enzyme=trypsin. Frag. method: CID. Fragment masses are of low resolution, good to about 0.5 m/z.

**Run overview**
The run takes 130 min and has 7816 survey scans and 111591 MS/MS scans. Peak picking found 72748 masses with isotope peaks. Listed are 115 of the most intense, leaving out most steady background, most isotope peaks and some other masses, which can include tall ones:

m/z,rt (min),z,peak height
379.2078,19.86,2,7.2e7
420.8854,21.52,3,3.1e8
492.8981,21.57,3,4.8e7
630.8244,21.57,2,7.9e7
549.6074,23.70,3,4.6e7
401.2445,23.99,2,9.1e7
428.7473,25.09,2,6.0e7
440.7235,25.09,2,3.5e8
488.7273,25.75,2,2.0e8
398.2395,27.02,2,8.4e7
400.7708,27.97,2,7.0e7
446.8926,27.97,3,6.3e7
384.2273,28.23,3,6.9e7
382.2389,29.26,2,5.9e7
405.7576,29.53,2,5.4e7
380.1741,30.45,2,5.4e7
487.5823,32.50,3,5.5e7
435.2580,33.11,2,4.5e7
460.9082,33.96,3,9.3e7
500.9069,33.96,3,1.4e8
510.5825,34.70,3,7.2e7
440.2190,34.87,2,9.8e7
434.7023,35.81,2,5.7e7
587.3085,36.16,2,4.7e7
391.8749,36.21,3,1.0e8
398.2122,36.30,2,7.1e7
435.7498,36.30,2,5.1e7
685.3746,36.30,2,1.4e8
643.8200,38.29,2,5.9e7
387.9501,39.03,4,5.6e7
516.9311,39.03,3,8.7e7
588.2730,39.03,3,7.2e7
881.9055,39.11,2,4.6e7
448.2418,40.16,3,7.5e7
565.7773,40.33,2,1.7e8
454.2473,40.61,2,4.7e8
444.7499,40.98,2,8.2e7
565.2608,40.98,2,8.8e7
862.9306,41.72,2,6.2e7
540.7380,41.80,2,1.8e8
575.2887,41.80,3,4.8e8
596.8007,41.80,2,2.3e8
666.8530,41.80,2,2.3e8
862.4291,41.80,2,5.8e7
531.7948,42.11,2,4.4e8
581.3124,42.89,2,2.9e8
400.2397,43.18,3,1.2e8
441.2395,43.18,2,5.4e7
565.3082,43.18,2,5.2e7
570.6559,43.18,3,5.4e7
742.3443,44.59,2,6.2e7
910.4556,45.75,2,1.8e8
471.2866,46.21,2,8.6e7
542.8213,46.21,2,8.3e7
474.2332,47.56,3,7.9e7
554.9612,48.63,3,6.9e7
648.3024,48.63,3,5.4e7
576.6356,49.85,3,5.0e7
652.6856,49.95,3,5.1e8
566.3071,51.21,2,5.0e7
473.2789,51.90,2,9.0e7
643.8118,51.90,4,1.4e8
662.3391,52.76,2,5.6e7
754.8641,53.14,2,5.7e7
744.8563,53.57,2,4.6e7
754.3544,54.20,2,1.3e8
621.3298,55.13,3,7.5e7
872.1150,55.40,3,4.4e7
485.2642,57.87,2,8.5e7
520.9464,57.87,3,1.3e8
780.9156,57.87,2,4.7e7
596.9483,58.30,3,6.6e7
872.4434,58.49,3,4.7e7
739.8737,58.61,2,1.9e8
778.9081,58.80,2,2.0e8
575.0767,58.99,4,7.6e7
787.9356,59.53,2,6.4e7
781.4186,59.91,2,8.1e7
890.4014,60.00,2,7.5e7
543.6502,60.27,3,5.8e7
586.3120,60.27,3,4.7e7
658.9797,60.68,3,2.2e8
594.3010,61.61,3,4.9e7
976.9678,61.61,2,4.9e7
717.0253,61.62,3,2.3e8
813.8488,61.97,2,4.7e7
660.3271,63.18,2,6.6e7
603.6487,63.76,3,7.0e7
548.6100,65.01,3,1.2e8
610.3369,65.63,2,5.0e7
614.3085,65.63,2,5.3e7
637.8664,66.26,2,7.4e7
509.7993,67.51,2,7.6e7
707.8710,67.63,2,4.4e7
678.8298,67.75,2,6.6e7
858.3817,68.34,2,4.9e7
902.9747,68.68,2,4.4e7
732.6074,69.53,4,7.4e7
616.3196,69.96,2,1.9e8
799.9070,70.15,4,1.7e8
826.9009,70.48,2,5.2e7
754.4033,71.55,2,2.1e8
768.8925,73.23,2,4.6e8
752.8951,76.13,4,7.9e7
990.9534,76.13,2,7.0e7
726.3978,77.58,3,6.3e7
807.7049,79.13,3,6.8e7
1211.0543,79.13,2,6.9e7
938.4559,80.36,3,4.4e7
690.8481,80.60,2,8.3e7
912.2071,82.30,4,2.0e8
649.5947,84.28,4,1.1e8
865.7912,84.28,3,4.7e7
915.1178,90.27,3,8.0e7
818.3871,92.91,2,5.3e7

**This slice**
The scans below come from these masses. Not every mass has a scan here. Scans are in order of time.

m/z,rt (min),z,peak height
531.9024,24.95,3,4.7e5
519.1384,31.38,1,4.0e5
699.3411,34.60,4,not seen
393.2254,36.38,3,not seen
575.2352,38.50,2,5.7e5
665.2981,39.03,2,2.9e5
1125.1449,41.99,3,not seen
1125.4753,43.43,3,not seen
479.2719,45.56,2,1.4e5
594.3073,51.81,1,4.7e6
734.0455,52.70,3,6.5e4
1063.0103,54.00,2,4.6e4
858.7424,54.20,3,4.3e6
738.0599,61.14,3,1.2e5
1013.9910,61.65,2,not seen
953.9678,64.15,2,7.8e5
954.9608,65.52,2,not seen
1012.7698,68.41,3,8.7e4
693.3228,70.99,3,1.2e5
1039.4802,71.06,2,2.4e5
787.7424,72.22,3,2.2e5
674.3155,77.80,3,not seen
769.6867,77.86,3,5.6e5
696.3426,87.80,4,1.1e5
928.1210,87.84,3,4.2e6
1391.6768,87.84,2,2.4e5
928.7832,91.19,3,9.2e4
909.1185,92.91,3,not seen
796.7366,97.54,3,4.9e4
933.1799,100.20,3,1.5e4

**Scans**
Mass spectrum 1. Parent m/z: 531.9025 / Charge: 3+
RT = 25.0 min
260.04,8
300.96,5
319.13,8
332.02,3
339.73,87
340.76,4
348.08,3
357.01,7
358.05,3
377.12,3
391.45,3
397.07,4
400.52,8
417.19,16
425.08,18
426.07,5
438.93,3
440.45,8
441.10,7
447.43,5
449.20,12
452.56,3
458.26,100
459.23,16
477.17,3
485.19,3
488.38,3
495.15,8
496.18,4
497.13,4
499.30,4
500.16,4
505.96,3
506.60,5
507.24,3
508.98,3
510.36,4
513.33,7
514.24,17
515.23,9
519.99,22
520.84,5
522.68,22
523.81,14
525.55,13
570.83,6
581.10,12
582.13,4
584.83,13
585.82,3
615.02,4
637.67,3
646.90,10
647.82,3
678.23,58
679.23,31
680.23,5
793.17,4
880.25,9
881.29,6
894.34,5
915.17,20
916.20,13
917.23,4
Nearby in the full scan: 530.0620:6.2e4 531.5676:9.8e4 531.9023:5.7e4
Sequence: YHGHSMSDPGVSYR as its M+1 isotope
How sure: high
Marked peaks:
300.96	b2
339.73	y6++
397.07	y7++
400.52	b7++
425.08	y3
426.07	y3 13C
440.45	y8++
449.20	b8-H2O++
458.26	b8++
495.15	b4
525.55	p-H2O+++
581.10	y5
584.83	b11++
646.90	y12++
678.23	y6
679.23	y6 13C
793.17	y7
880.25	y8
881.29	y8 13C
915.17	b8
916.20	b8 13C

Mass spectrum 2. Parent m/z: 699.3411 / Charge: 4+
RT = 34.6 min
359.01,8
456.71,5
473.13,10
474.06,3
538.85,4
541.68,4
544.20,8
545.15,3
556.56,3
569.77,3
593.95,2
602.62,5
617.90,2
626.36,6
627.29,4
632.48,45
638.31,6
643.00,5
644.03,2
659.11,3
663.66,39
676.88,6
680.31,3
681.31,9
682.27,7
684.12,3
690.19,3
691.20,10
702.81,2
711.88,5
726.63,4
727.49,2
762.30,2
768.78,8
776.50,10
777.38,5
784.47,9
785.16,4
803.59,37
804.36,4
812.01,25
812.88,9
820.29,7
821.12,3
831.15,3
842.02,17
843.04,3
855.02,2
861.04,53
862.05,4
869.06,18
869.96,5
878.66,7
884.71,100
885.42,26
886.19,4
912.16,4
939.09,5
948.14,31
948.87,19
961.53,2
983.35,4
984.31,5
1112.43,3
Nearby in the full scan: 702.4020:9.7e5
Sequence: not identified

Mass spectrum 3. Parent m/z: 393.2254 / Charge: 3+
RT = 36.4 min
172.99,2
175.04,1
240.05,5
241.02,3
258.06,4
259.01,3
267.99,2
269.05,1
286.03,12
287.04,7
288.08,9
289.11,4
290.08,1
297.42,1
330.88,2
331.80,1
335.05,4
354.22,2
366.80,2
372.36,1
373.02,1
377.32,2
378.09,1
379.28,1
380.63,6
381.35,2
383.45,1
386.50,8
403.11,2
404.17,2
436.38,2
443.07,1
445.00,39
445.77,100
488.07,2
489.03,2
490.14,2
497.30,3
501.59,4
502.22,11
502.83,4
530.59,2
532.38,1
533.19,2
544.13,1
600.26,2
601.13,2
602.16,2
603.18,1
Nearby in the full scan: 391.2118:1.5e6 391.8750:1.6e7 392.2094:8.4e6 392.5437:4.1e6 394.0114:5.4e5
Sequence: none found

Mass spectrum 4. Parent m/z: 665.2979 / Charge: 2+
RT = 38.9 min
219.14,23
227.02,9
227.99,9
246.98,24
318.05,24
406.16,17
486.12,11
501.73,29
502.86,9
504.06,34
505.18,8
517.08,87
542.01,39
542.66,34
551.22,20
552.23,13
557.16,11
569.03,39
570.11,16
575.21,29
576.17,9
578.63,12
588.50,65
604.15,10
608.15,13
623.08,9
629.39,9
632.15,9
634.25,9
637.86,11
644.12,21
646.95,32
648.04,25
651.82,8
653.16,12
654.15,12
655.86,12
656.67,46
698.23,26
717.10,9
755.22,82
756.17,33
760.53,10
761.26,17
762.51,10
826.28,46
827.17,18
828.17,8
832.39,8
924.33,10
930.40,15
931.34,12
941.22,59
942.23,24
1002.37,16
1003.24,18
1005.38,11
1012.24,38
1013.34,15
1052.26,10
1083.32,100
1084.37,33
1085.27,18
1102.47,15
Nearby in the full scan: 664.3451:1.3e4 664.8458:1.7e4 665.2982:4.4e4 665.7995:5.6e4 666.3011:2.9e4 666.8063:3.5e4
Sequence: FVAADAGEYQCR
How sure: very high
Marked peaks:
246.98	b2
318.05	b3
406.16	y3
486.12	b5-H2O
504.06	b5
505.18	b5 13C
542.01	y10++
557.16	b6-H2O
569.03	y4
570.11	y4 13C
575.21	b6
576.17	b6 13C
604.15	a7
632.15	b7
698.23	y5
755.22	y6
756.17	y6 13C
761.26	b8
826.28	y7
827.17	y7 13C
924.33	b9
941.22	y8
942.23	y8 13C
1012.24	y9
1013.34	y9 13C
1052.26	b10
1083.32	y10
1084.37	y10 13C

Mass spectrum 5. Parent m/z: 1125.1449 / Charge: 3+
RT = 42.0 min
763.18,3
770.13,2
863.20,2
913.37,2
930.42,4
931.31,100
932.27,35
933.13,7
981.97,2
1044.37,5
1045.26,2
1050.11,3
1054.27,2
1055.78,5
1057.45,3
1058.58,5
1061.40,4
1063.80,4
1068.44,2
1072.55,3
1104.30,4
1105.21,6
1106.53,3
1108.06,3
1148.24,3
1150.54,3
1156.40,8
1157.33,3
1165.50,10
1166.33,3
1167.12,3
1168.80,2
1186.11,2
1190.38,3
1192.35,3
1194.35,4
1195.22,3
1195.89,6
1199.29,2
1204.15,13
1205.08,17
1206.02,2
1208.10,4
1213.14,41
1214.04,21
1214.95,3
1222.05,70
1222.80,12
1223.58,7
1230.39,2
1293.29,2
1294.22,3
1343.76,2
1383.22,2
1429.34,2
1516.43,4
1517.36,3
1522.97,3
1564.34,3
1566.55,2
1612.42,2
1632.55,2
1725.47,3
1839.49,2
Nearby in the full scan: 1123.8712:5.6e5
Sequence: EAEGEGNTGSDHQSTELDGTQDAIPAGDESEAR
How sure: high
Marked peaks:
763.18	y7
931.31	y9
1044.37	y10
1045.26	y10 13C
1072.55	b21++
1165.50	b23++
1213.14	b24-H2O++ or y23-NH3++
1222.05	b24++
1230.39	y12

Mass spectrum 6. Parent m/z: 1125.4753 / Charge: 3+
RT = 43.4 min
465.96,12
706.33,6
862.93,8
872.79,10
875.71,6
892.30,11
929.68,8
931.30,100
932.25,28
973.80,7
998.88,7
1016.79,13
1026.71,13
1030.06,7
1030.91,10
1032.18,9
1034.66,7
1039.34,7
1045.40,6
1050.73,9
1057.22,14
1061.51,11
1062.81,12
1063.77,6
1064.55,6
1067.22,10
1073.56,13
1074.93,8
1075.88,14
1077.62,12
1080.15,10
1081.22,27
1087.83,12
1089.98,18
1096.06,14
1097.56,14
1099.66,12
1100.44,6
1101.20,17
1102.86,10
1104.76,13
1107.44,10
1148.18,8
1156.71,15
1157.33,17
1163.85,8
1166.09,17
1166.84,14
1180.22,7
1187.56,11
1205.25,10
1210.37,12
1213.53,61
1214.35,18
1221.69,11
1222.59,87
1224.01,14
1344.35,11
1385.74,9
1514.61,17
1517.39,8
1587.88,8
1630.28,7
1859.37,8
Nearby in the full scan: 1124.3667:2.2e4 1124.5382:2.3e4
Sequence: EAEGEGN[Deamidated]TGSDHQSTELDGTQDAIPAGDESEAR
How sure: low
Also possible: EAEGEGNTGSDHQ[Deamidated]STELDGTQDAIPAGDESEAR (very low); EAEGEGNTGSDHQSTELDGTQ[Deamidated]DAIPAGDESEAR (very low)
Too few site-determining ions to place the modification firmly.
Marked peaks for the first candidate:
706.33	y6
862.93	y25+++
872.79	y17++ or b17++
931.30	y9
932.25	y9 13C
1097.56	y11-H2O
1163.85	y22++
1166.09	b23++
1213.53	b24-H2O++ or y12-NH3
1221.69	y23++
1222.59	b24++
1344.35	y26++
1587.88	y31++

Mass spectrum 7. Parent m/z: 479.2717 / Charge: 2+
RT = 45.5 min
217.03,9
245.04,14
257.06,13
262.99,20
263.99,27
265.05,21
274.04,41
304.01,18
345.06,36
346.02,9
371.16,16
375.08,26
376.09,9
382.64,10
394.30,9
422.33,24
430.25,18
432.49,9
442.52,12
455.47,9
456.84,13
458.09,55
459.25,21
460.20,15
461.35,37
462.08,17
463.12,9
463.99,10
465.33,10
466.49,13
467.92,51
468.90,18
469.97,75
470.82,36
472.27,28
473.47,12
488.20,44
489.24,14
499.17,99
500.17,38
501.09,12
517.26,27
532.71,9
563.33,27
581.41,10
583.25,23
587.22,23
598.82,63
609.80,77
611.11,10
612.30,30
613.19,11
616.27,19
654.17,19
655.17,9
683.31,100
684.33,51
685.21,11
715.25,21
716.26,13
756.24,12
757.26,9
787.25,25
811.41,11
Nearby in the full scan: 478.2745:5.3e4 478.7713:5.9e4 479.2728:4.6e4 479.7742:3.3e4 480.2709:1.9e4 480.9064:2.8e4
Sequence: GLAEVIAER
How sure: very high
Marked peaks:
304.01	y2
371.16	b4
375.08	y3
376.09	y3 13C
394.30	y7++
469.97	p-H2O++
488.20	y4
489.24	y4 13C
583.25	b6
587.22	y5
716.26	y6
787.25	y7

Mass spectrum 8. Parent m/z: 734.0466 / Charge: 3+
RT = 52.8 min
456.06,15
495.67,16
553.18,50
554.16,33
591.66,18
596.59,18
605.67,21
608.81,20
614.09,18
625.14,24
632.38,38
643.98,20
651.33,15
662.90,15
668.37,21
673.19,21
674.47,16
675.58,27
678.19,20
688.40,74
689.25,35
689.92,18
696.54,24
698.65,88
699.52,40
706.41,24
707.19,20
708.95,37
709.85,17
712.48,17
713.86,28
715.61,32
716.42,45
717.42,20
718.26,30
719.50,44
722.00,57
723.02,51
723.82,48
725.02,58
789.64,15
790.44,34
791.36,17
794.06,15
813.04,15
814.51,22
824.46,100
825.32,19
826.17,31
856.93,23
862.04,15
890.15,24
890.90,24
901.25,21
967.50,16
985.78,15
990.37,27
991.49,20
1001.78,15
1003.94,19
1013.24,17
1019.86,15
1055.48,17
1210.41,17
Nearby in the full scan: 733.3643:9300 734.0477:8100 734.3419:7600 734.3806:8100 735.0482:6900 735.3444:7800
Sequence: ETPAPSPEGATTAPVQIPPSPR
How sure: high
Marked peaks:
456.06	y4
553.18	y5
632.38	y12++
668.37	y13++
696.54	y14++
824.46	b17++
985.78	y20++
1210.41	b13

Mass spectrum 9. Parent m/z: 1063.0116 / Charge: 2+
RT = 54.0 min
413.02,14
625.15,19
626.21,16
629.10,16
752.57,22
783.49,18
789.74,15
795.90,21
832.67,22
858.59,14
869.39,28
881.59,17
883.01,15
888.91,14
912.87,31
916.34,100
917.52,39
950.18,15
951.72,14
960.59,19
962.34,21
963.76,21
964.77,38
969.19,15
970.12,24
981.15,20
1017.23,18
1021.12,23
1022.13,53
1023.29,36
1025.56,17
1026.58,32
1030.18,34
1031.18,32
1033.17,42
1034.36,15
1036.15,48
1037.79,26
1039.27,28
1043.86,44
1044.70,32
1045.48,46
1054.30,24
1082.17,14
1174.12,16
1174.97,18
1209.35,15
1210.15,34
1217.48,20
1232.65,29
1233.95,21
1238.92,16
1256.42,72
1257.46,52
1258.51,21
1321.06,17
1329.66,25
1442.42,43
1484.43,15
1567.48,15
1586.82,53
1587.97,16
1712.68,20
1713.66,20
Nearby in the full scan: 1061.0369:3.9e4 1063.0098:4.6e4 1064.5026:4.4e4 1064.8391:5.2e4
Sequence: VYVSSFWPQDYKPDTHR
How sure: high
Marked peaks:
413.02	y3
625.15	y5
869.39	b7
916.34	y7
917.52	y7 13C
1209.35	b10
1256.42	y10
1257.46	y10 13C
1442.42	y11
1712.68	b14
1713.66	b14 13C

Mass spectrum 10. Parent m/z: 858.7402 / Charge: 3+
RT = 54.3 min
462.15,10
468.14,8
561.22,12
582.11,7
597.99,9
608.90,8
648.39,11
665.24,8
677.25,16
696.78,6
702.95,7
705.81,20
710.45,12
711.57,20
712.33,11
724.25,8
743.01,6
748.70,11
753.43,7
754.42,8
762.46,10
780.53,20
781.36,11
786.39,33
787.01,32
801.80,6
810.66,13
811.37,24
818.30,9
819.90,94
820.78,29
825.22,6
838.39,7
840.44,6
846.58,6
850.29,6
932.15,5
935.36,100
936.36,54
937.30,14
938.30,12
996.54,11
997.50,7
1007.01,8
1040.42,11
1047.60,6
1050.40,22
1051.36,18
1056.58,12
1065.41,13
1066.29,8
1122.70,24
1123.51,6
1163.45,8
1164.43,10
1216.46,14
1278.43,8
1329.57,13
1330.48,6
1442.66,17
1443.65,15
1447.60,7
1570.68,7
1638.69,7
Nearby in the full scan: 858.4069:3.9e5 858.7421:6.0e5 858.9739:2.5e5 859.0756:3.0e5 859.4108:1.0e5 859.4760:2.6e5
Sequence: TDLN[Deamidated]HENLKGGDDLDPNYVLSSR as its M+1 isotope
How sure: moderate
Also possible: TDLNHEN[Deamidated]LKGGDDLDPNYVLSSR as its M+1 isotope (very low)
Marked peaks for the first candidate:
462.15	y4
468.14	y8++
561.22	y5
582.11	b5
648.39	b12++
696.78	b13-H2O++
705.81	b13++
710.45	y19+++
724.25	y6
748.70	y20+++
753.43	b14-H2O++
754.42	y14++
762.46	b14++
786.39	y21+++
810.66	b15-H2O++
818.30	y15++
819.90	b15++
825.22	b7
838.39	y7
932.15	y17++
935.36	y8
936.36	y8 13C
996.54	y18++
1007.01	b18++
1047.60	b19-H2O++
1050.40	y9
1051.36	y9 13C
1056.58	b19++
1065.41	y19++
1122.70	y20++
1163.45	y10
1638.69	b15

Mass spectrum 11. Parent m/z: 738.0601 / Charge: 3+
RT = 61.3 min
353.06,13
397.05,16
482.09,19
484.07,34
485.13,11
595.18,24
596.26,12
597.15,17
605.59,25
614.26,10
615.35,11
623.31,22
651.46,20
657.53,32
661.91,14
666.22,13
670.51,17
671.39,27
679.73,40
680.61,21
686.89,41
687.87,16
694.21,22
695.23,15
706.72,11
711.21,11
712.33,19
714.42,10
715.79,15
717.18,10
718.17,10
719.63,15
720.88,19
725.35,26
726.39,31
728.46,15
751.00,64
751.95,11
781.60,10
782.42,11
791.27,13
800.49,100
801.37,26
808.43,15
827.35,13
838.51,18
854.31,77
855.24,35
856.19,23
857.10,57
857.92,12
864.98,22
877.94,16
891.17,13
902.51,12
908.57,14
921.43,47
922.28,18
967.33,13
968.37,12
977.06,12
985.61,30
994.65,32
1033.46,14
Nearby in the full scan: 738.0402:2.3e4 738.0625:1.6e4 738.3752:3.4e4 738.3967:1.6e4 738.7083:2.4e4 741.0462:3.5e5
Sequence: no peptide assigned

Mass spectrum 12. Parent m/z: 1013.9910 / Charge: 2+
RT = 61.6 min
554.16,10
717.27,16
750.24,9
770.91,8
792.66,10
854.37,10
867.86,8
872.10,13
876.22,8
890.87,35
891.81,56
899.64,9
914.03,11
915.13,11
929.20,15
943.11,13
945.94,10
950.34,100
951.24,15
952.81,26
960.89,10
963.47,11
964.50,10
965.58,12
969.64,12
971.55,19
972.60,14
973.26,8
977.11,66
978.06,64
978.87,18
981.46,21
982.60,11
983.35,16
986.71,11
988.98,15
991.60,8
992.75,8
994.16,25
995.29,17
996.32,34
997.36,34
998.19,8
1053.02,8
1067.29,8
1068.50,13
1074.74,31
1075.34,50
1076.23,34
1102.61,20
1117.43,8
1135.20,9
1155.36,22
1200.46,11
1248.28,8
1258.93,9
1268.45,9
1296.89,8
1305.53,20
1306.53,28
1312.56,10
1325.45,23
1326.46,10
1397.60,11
Sequence: IMAEN[Deamidated]AAGISAPSATSPFYK
How sure: low
Marked peaks:
554.16	y4
854.37	b9-H2O
872.10	b9
891.81	y18++
997.36	y9
998.19	y9 13C
1068.50	y10
1155.36	y11
1268.45	y12
1325.45	y13
1326.46	y13 13C

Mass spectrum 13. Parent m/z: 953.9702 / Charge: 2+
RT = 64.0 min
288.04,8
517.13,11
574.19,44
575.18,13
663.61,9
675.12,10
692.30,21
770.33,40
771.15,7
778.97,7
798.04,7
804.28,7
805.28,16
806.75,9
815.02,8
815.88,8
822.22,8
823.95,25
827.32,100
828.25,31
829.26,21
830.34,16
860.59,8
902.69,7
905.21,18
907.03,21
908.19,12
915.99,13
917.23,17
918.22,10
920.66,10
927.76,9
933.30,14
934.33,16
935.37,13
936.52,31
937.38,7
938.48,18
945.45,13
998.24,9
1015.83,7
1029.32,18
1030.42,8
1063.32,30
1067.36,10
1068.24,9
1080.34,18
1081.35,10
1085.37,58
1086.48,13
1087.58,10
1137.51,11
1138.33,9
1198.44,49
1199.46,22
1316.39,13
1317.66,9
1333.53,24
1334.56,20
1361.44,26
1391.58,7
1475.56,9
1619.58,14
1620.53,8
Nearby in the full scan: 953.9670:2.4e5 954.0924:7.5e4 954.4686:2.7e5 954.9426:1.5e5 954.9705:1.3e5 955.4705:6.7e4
Sequence: FLGNNYLEEGPVGNDIR
How sure: very high
Marked peaks:
288.04	y2
517.13	y4
574.19	y5
575.18	y5 13C
692.30	b6-NH3
770.33	y7
771.15	y7 13C
804.28	b7-H2O
805.28	b7-NH3
822.22	b7
823.95	y15++
827.32	y8
828.25	y8 13C
933.30	b8-H2O
934.33	b8-NH3
1063.32	b9-NH3
1067.36	y10-H2O
1080.34	b9
1081.35	b9 13C
1085.37	y10
1086.48	y10 13C
1137.51	b10
1138.33	b10 13C
1198.44	y11
1199.46	y11 13C
1316.39	b12-NH3
1333.53	b12
1334.56	b12 13C
1361.44	y12
1475.56	y13
1619.58	b15
1620.53	b15 13C

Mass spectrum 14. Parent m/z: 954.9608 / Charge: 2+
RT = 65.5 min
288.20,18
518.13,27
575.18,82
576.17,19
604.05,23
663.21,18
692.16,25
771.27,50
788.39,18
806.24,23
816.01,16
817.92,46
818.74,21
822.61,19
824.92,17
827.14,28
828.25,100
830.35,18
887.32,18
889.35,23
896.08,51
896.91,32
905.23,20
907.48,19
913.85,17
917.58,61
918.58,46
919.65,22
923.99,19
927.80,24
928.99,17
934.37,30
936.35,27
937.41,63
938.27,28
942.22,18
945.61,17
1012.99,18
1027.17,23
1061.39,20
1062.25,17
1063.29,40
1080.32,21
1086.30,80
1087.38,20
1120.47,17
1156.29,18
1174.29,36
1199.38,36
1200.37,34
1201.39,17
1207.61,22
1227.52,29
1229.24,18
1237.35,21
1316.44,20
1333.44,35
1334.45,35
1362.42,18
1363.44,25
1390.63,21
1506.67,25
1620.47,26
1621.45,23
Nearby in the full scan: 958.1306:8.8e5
Sequence: FLGNNYLEEGPVGN[Deamidated]DIR as its M+1 isotope
How sure: high
Marked peaks:
518.13	y4
575.18	y5
576.17	y5 13C
692.16	b6-NH3
771.27	y7
828.25	y8
945.61	p-H2O++
1063.29	b9-NH3
1080.32	b9
1086.30	y10
1087.38	y10 13C
1199.38	y11
1200.37	y11 13C
1316.44	b12-NH3
1333.44	b12
1334.45	b12 13C
1362.42	y12
1390.63	b13
1620.47	b15
1621.45	b15 13C

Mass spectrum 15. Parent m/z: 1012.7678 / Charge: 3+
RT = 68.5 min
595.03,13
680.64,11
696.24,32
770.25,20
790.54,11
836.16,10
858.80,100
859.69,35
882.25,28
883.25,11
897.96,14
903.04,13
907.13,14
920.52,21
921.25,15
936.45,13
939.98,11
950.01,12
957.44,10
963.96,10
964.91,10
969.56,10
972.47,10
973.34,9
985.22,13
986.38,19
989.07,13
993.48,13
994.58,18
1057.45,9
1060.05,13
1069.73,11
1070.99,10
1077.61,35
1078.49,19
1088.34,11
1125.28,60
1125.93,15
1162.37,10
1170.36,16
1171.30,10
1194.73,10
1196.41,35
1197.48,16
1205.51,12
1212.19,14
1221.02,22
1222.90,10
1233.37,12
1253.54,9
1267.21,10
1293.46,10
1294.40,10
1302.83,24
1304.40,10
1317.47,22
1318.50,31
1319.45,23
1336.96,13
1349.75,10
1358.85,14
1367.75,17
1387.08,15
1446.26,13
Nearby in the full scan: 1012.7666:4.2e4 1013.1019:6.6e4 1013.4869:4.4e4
Sequence: LDWDDRTTNDLEDSYGQEWTYEQR as its M+1 isotope
How sure: low
Marked peaks:
595.03	y4
696.24	y5
882.25	y6
883.25	y6 13C
920.52	b15++
986.38	b8-NH3
1077.61	b18++
1170.36	b19++
1196.41	y9
1197.48	y9 13C
1221.02	b20++
1253.54	y20++

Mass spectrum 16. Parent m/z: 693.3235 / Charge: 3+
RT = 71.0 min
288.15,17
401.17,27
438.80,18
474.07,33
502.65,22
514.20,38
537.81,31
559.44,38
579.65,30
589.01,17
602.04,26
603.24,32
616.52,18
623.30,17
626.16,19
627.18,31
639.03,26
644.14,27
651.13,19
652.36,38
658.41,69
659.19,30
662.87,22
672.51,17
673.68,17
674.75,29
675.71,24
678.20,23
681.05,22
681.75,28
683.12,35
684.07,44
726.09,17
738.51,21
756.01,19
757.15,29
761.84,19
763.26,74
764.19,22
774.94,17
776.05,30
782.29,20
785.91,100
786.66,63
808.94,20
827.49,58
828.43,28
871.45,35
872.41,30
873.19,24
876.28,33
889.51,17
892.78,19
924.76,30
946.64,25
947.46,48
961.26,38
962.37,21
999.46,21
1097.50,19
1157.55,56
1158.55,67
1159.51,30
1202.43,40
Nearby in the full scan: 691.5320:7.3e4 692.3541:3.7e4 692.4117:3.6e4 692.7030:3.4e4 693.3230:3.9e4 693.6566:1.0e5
Sequence: IGGSEEMAWLQIC[Carbamidomethyl]EPTEK
How sure: high
Marked peaks:
438.80	y7++
474.07	y4
502.65	y8++
537.81	b10++
559.44	y9++
603.24	y5
652.36	y10++
658.41	b12++
738.51	b13++
757.15	b8-H2O
763.26	y6
764.19	y6 13C
808.94	y13-H2O++
876.28	y7
892.78	b16-H2O++
961.26	b9
962.37	b9 13C
1202.43	b11

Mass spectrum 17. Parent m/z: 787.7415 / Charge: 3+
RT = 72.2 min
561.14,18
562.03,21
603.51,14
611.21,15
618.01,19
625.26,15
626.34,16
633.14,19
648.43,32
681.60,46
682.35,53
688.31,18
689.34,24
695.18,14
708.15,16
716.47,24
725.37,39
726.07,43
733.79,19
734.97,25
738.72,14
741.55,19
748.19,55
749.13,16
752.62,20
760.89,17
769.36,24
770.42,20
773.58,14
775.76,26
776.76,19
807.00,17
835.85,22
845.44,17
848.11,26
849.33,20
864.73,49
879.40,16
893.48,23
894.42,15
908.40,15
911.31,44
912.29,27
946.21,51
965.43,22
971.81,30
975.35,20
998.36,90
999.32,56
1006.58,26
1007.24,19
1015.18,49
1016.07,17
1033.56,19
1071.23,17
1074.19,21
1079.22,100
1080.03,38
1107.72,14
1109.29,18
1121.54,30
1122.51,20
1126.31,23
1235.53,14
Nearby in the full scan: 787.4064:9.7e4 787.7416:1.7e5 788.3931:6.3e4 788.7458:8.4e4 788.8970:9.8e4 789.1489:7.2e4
Sequence: IYPHGLVLLDLQSYDSDVQGK as its M+1 isotope
How sure: high
Marked peaks:
561.14	b10++
618.01	b11++
633.14	y6
682.35	b12++
725.37	b13++
748.19	y7
749.13	y7 13C
807.00	b14++
864.73	b15++
893.48	b8
894.42	b8 13C
911.31	y8
912.29	y8 13C
965.43	b17++
998.36	y9
999.32	y9 13C
1006.58	b9
1015.18	b18++
1079.22	b19++
1107.72	b20++
1121.54	b10
1122.51	b10 13C
1126.31	y10

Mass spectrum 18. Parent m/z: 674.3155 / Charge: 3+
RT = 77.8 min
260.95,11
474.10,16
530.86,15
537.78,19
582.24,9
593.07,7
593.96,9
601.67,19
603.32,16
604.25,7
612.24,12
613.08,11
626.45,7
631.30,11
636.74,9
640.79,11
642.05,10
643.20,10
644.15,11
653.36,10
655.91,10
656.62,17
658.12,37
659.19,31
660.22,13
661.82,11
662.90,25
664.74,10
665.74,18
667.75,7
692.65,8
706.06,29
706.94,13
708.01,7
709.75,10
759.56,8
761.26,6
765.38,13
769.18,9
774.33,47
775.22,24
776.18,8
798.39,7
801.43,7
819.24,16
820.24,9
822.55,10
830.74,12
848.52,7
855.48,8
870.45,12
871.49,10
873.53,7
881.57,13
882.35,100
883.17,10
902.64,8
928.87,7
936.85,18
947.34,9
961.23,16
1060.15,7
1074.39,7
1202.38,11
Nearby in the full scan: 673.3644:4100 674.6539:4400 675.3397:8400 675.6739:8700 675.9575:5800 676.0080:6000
Relative to scan 16, the neutral mass is about 57.02 Da lighter. Recurring here: scan 16's b9, b10++, b11, b12++ and y4. Shifted by that mass, divided by the ion's charge: scan 16's b13++ to 709.75, y6 to 706.06, y7 to 819.24, y9++ to 530.86.
Sequence: IGGSEEMAWLQICEPTEK
How sure: high
Marked peaks:
474.10	y4
530.86	y9++
537.78	b10++
601.67	b11++
658.12	b12++
706.06	y6
706.94	y6 13C
709.75	b13++
765.38	b14-H2O++
774.33	b14++
819.24	y7
820.24	y7 13C
873.53	b16++
928.87	b17-H2O++
947.34	y8
961.23	b9
1074.39	b10
1202.38	b11

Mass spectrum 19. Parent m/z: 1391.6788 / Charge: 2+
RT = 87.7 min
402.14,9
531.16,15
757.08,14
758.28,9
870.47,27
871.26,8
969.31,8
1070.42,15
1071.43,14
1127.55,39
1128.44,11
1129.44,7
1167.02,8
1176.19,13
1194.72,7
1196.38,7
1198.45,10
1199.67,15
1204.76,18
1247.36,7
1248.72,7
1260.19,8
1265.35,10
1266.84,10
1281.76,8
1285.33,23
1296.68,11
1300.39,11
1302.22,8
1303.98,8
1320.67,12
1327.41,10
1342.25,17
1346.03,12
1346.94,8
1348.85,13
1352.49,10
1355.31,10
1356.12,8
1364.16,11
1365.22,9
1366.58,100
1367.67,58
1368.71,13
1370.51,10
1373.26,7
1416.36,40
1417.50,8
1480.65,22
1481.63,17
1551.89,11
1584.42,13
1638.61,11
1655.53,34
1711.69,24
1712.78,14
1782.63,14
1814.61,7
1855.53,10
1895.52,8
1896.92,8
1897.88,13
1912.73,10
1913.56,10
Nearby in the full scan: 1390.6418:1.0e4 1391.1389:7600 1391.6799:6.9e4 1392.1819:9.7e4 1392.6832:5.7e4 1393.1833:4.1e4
Sequence: DC[Carbamidomethyl]VGPEVENAC[Carbamidomethyl]ANPAAGTVILLENLR
How sure: very high
Marked peaks:
402.14	y3
531.16	y4
757.08	b7
870.47	y7
969.31	y8
1070.42	y9
1127.55	y10 or y21++
1167.02	y22-H2O++
1176.19	y22++
1198.45	y11
1204.76	y23++
1285.33	b12-NH3
1302.22	b12
1366.58	y13
1367.67	y13 13C
1416.36	b13
1417.50	b13 13C
1480.65	y14
1481.63	y14 13C
1584.42	b15
1655.53	b16
1711.69	y16
1712.78	y16 13C
1782.63	y17
1895.52	b19-NH3
1896.92	y18
1912.73	b19
1913.56	b19 13C

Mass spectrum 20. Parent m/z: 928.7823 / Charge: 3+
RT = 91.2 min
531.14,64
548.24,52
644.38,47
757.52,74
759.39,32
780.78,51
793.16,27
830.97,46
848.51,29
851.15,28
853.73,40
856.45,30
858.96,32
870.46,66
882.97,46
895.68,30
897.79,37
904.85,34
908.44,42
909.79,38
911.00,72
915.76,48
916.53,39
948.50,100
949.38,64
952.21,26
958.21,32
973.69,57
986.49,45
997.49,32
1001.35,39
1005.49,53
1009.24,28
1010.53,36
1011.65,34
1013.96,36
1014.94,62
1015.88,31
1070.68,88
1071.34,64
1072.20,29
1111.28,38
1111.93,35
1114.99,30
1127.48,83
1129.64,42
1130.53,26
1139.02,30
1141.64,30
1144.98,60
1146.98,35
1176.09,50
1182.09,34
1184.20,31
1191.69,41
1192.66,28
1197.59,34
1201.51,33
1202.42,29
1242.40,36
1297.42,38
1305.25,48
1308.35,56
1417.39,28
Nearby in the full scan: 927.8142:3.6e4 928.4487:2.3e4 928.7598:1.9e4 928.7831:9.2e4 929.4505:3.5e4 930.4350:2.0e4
Sequence: DC[Carbamidomethyl]VGPEVEN[Deamidated]AC[Carbamidomethyl]ANPAAGTVILLENLR as its M+1 isotope
How sure: moderate
Marked peaks:
531.14	y4
644.38	y5
757.52	y6
793.16	b15++
848.51	b17-H2O++
856.45	y16++
870.46	y7
1001.35	b9
1013.96	b20++ or y19++
1070.68	y9
1127.48	y10 or b22++
1191.69	b23++
1305.25	b25++
1417.39	b13

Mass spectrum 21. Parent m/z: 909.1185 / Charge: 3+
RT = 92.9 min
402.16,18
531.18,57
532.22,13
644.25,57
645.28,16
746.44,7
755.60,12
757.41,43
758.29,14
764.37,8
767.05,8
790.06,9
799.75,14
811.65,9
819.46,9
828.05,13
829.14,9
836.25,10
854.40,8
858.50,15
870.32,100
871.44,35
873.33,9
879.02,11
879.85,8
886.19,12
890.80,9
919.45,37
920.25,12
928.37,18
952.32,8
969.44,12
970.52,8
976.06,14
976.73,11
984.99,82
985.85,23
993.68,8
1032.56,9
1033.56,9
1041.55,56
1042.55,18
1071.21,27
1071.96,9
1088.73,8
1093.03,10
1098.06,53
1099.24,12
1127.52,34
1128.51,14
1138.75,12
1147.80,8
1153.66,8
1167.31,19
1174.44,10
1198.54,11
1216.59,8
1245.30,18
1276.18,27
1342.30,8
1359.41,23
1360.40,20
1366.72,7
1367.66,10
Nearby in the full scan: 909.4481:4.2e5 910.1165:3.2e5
Sequence: AKSDQ[Deamidated]LHSSNENLANKVNEN[Deamidated]ELLR
How sure: moderate
Also possible: AKSDQ[Deamidated]LHSSNENLANKVN[Deamidated]ENELLR (very low)
Too few site-determining ions to place the modification firmly.
Marked peaks for the first candidate:
402.16	b4
531.18	b5
532.22	b5 13C
644.25	b6
764.37	y13++ or b7-NH3
870.32	b16++
886.19	y15++
919.45	b17++
969.44	y8-H2O
970.52	y8-H2O 13C
976.73	b18++
1041.55	y18++
1098.06	y19++
1198.54	b11
1276.18	b23++

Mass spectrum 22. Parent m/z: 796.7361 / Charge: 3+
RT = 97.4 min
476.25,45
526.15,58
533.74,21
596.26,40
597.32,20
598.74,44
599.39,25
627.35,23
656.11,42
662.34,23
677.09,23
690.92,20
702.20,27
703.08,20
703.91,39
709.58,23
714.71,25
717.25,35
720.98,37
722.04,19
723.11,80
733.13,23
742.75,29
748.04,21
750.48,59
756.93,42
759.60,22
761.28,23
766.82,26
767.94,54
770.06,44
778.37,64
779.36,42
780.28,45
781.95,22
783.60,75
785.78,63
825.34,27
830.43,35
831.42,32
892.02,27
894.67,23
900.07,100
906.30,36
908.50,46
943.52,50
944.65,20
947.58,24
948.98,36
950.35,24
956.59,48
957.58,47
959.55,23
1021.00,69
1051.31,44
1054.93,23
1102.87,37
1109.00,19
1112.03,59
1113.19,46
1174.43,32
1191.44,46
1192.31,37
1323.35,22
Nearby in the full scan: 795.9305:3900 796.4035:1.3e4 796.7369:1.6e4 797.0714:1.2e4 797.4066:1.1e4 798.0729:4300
Sequence: ELDLSNNC[Carbamidomethyl]MGGPGVLQLLESLK as its M+1 isotope
How sure: high
Marked peaks:
476.25	y4
596.26	b11++
598.74	y11++
627.35	y12++
656.11	y13++
702.20	y6
723.11	b14++
830.43	y7
900.07	b17++
943.52	y8
944.65	y8 13C
947.58	b18-H2O++
956.59	b18++
1021.00	b19++
1191.44	b11
1192.31	b11 13C

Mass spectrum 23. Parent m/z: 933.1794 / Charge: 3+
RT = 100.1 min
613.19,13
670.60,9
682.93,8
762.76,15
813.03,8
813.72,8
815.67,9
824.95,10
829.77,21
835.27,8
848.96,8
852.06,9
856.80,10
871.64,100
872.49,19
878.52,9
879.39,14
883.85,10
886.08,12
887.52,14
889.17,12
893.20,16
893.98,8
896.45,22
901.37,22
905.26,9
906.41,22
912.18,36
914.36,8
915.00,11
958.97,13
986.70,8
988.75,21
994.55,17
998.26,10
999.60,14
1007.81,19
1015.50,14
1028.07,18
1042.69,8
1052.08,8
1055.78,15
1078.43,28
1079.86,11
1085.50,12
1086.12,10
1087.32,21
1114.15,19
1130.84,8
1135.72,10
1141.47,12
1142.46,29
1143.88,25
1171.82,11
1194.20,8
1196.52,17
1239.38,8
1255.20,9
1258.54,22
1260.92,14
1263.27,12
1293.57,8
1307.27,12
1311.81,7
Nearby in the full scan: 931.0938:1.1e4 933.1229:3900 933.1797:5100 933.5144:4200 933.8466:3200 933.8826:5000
Sequence: ALPFSLISMLVTQGLVHQGYLAANPR as its M+1 isotope
How sure: high
Marked peaks:
762.76	y14++
813.03	y15++
871.64	y24+++
1028.07	y19++
1141.47	y21++
1263.27	b24++
1311.81	b25++

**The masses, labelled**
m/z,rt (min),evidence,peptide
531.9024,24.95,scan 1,YHGHSMSDPGVSYR as its M+1 isotope
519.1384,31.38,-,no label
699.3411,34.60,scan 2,no label
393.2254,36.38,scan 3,no label
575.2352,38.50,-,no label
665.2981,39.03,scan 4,FVAADAGEYQCR
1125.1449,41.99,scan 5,EAEGEGNTGSDHQSTELDGTQDAIPAGDESEAR
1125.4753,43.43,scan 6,EAEGEGN[Deamidated]TGSDHQSTELDGTQDAIPAGDESEAR (uncertain)
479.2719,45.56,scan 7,GLAEVIAER
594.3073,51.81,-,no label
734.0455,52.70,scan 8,ETPAPSPEGATTAPVQIPPSPR
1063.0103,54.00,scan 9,VYVSSFWPQDYKPDTHR
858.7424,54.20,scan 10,TDLN[Deamidated]HENLKGGDDLDPNYVLSSR as its M+1 isotope (uncertain)
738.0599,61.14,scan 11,no label
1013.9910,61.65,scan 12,IMAEN[Deamidated]AAGISAPSATSPFYK (uncertain)
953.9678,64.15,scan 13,FLGNNYLEEGPVGNDIR
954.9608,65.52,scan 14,FLGNNYLEEGPVGN[Deamidated]DIR as its M+1 isotope
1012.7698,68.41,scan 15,LDWDDRTTNDLEDSYGQEWTYEQR as its M+1 isotope (only a guess)
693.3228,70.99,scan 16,IGGSEEMAWLQIC[Carbamidomethyl]EPTEK
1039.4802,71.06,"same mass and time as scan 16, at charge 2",IGGSEEMAWLQIC[Carbamidomethyl]EPTEK
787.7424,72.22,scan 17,IYPHGLVLLDLQSYDSDVQGK as its M+1 isotope
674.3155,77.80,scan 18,IGGSEEMAWLQICEPTEK
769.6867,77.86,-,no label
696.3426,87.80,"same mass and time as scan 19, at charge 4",DC[Carbamidomethyl]VGPEVENAC[Carbamidomethyl]ANPAAGTVILLENLR
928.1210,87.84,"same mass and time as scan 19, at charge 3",DC[Carbamidomethyl]VGPEVENAC[Carbamidomethyl]ANPAAGTVILLENLR
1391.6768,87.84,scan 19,DC[Carbamidomethyl]VGPEVENAC[Carbamidomethyl]ANPAAGTVILLENLR
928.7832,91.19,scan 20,DC[Carbamidomethyl]VGPEVEN[Deamidated]AC[Carbamidomethyl]ANPAAGTVILLENLR as its M+1 isotope (uncertain)
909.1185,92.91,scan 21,AKSDQ[Deamidated]LHSSNENLANKVNEN[Deamidated]ELLR (site uncertain)
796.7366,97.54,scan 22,ELDLSNNC[Carbamidomethyl]MGGPGVLQLLESLK as its M+1 isotope
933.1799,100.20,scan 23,ALPFSLISMLVTQGLVHQGYLAANPR as its M+1 isotope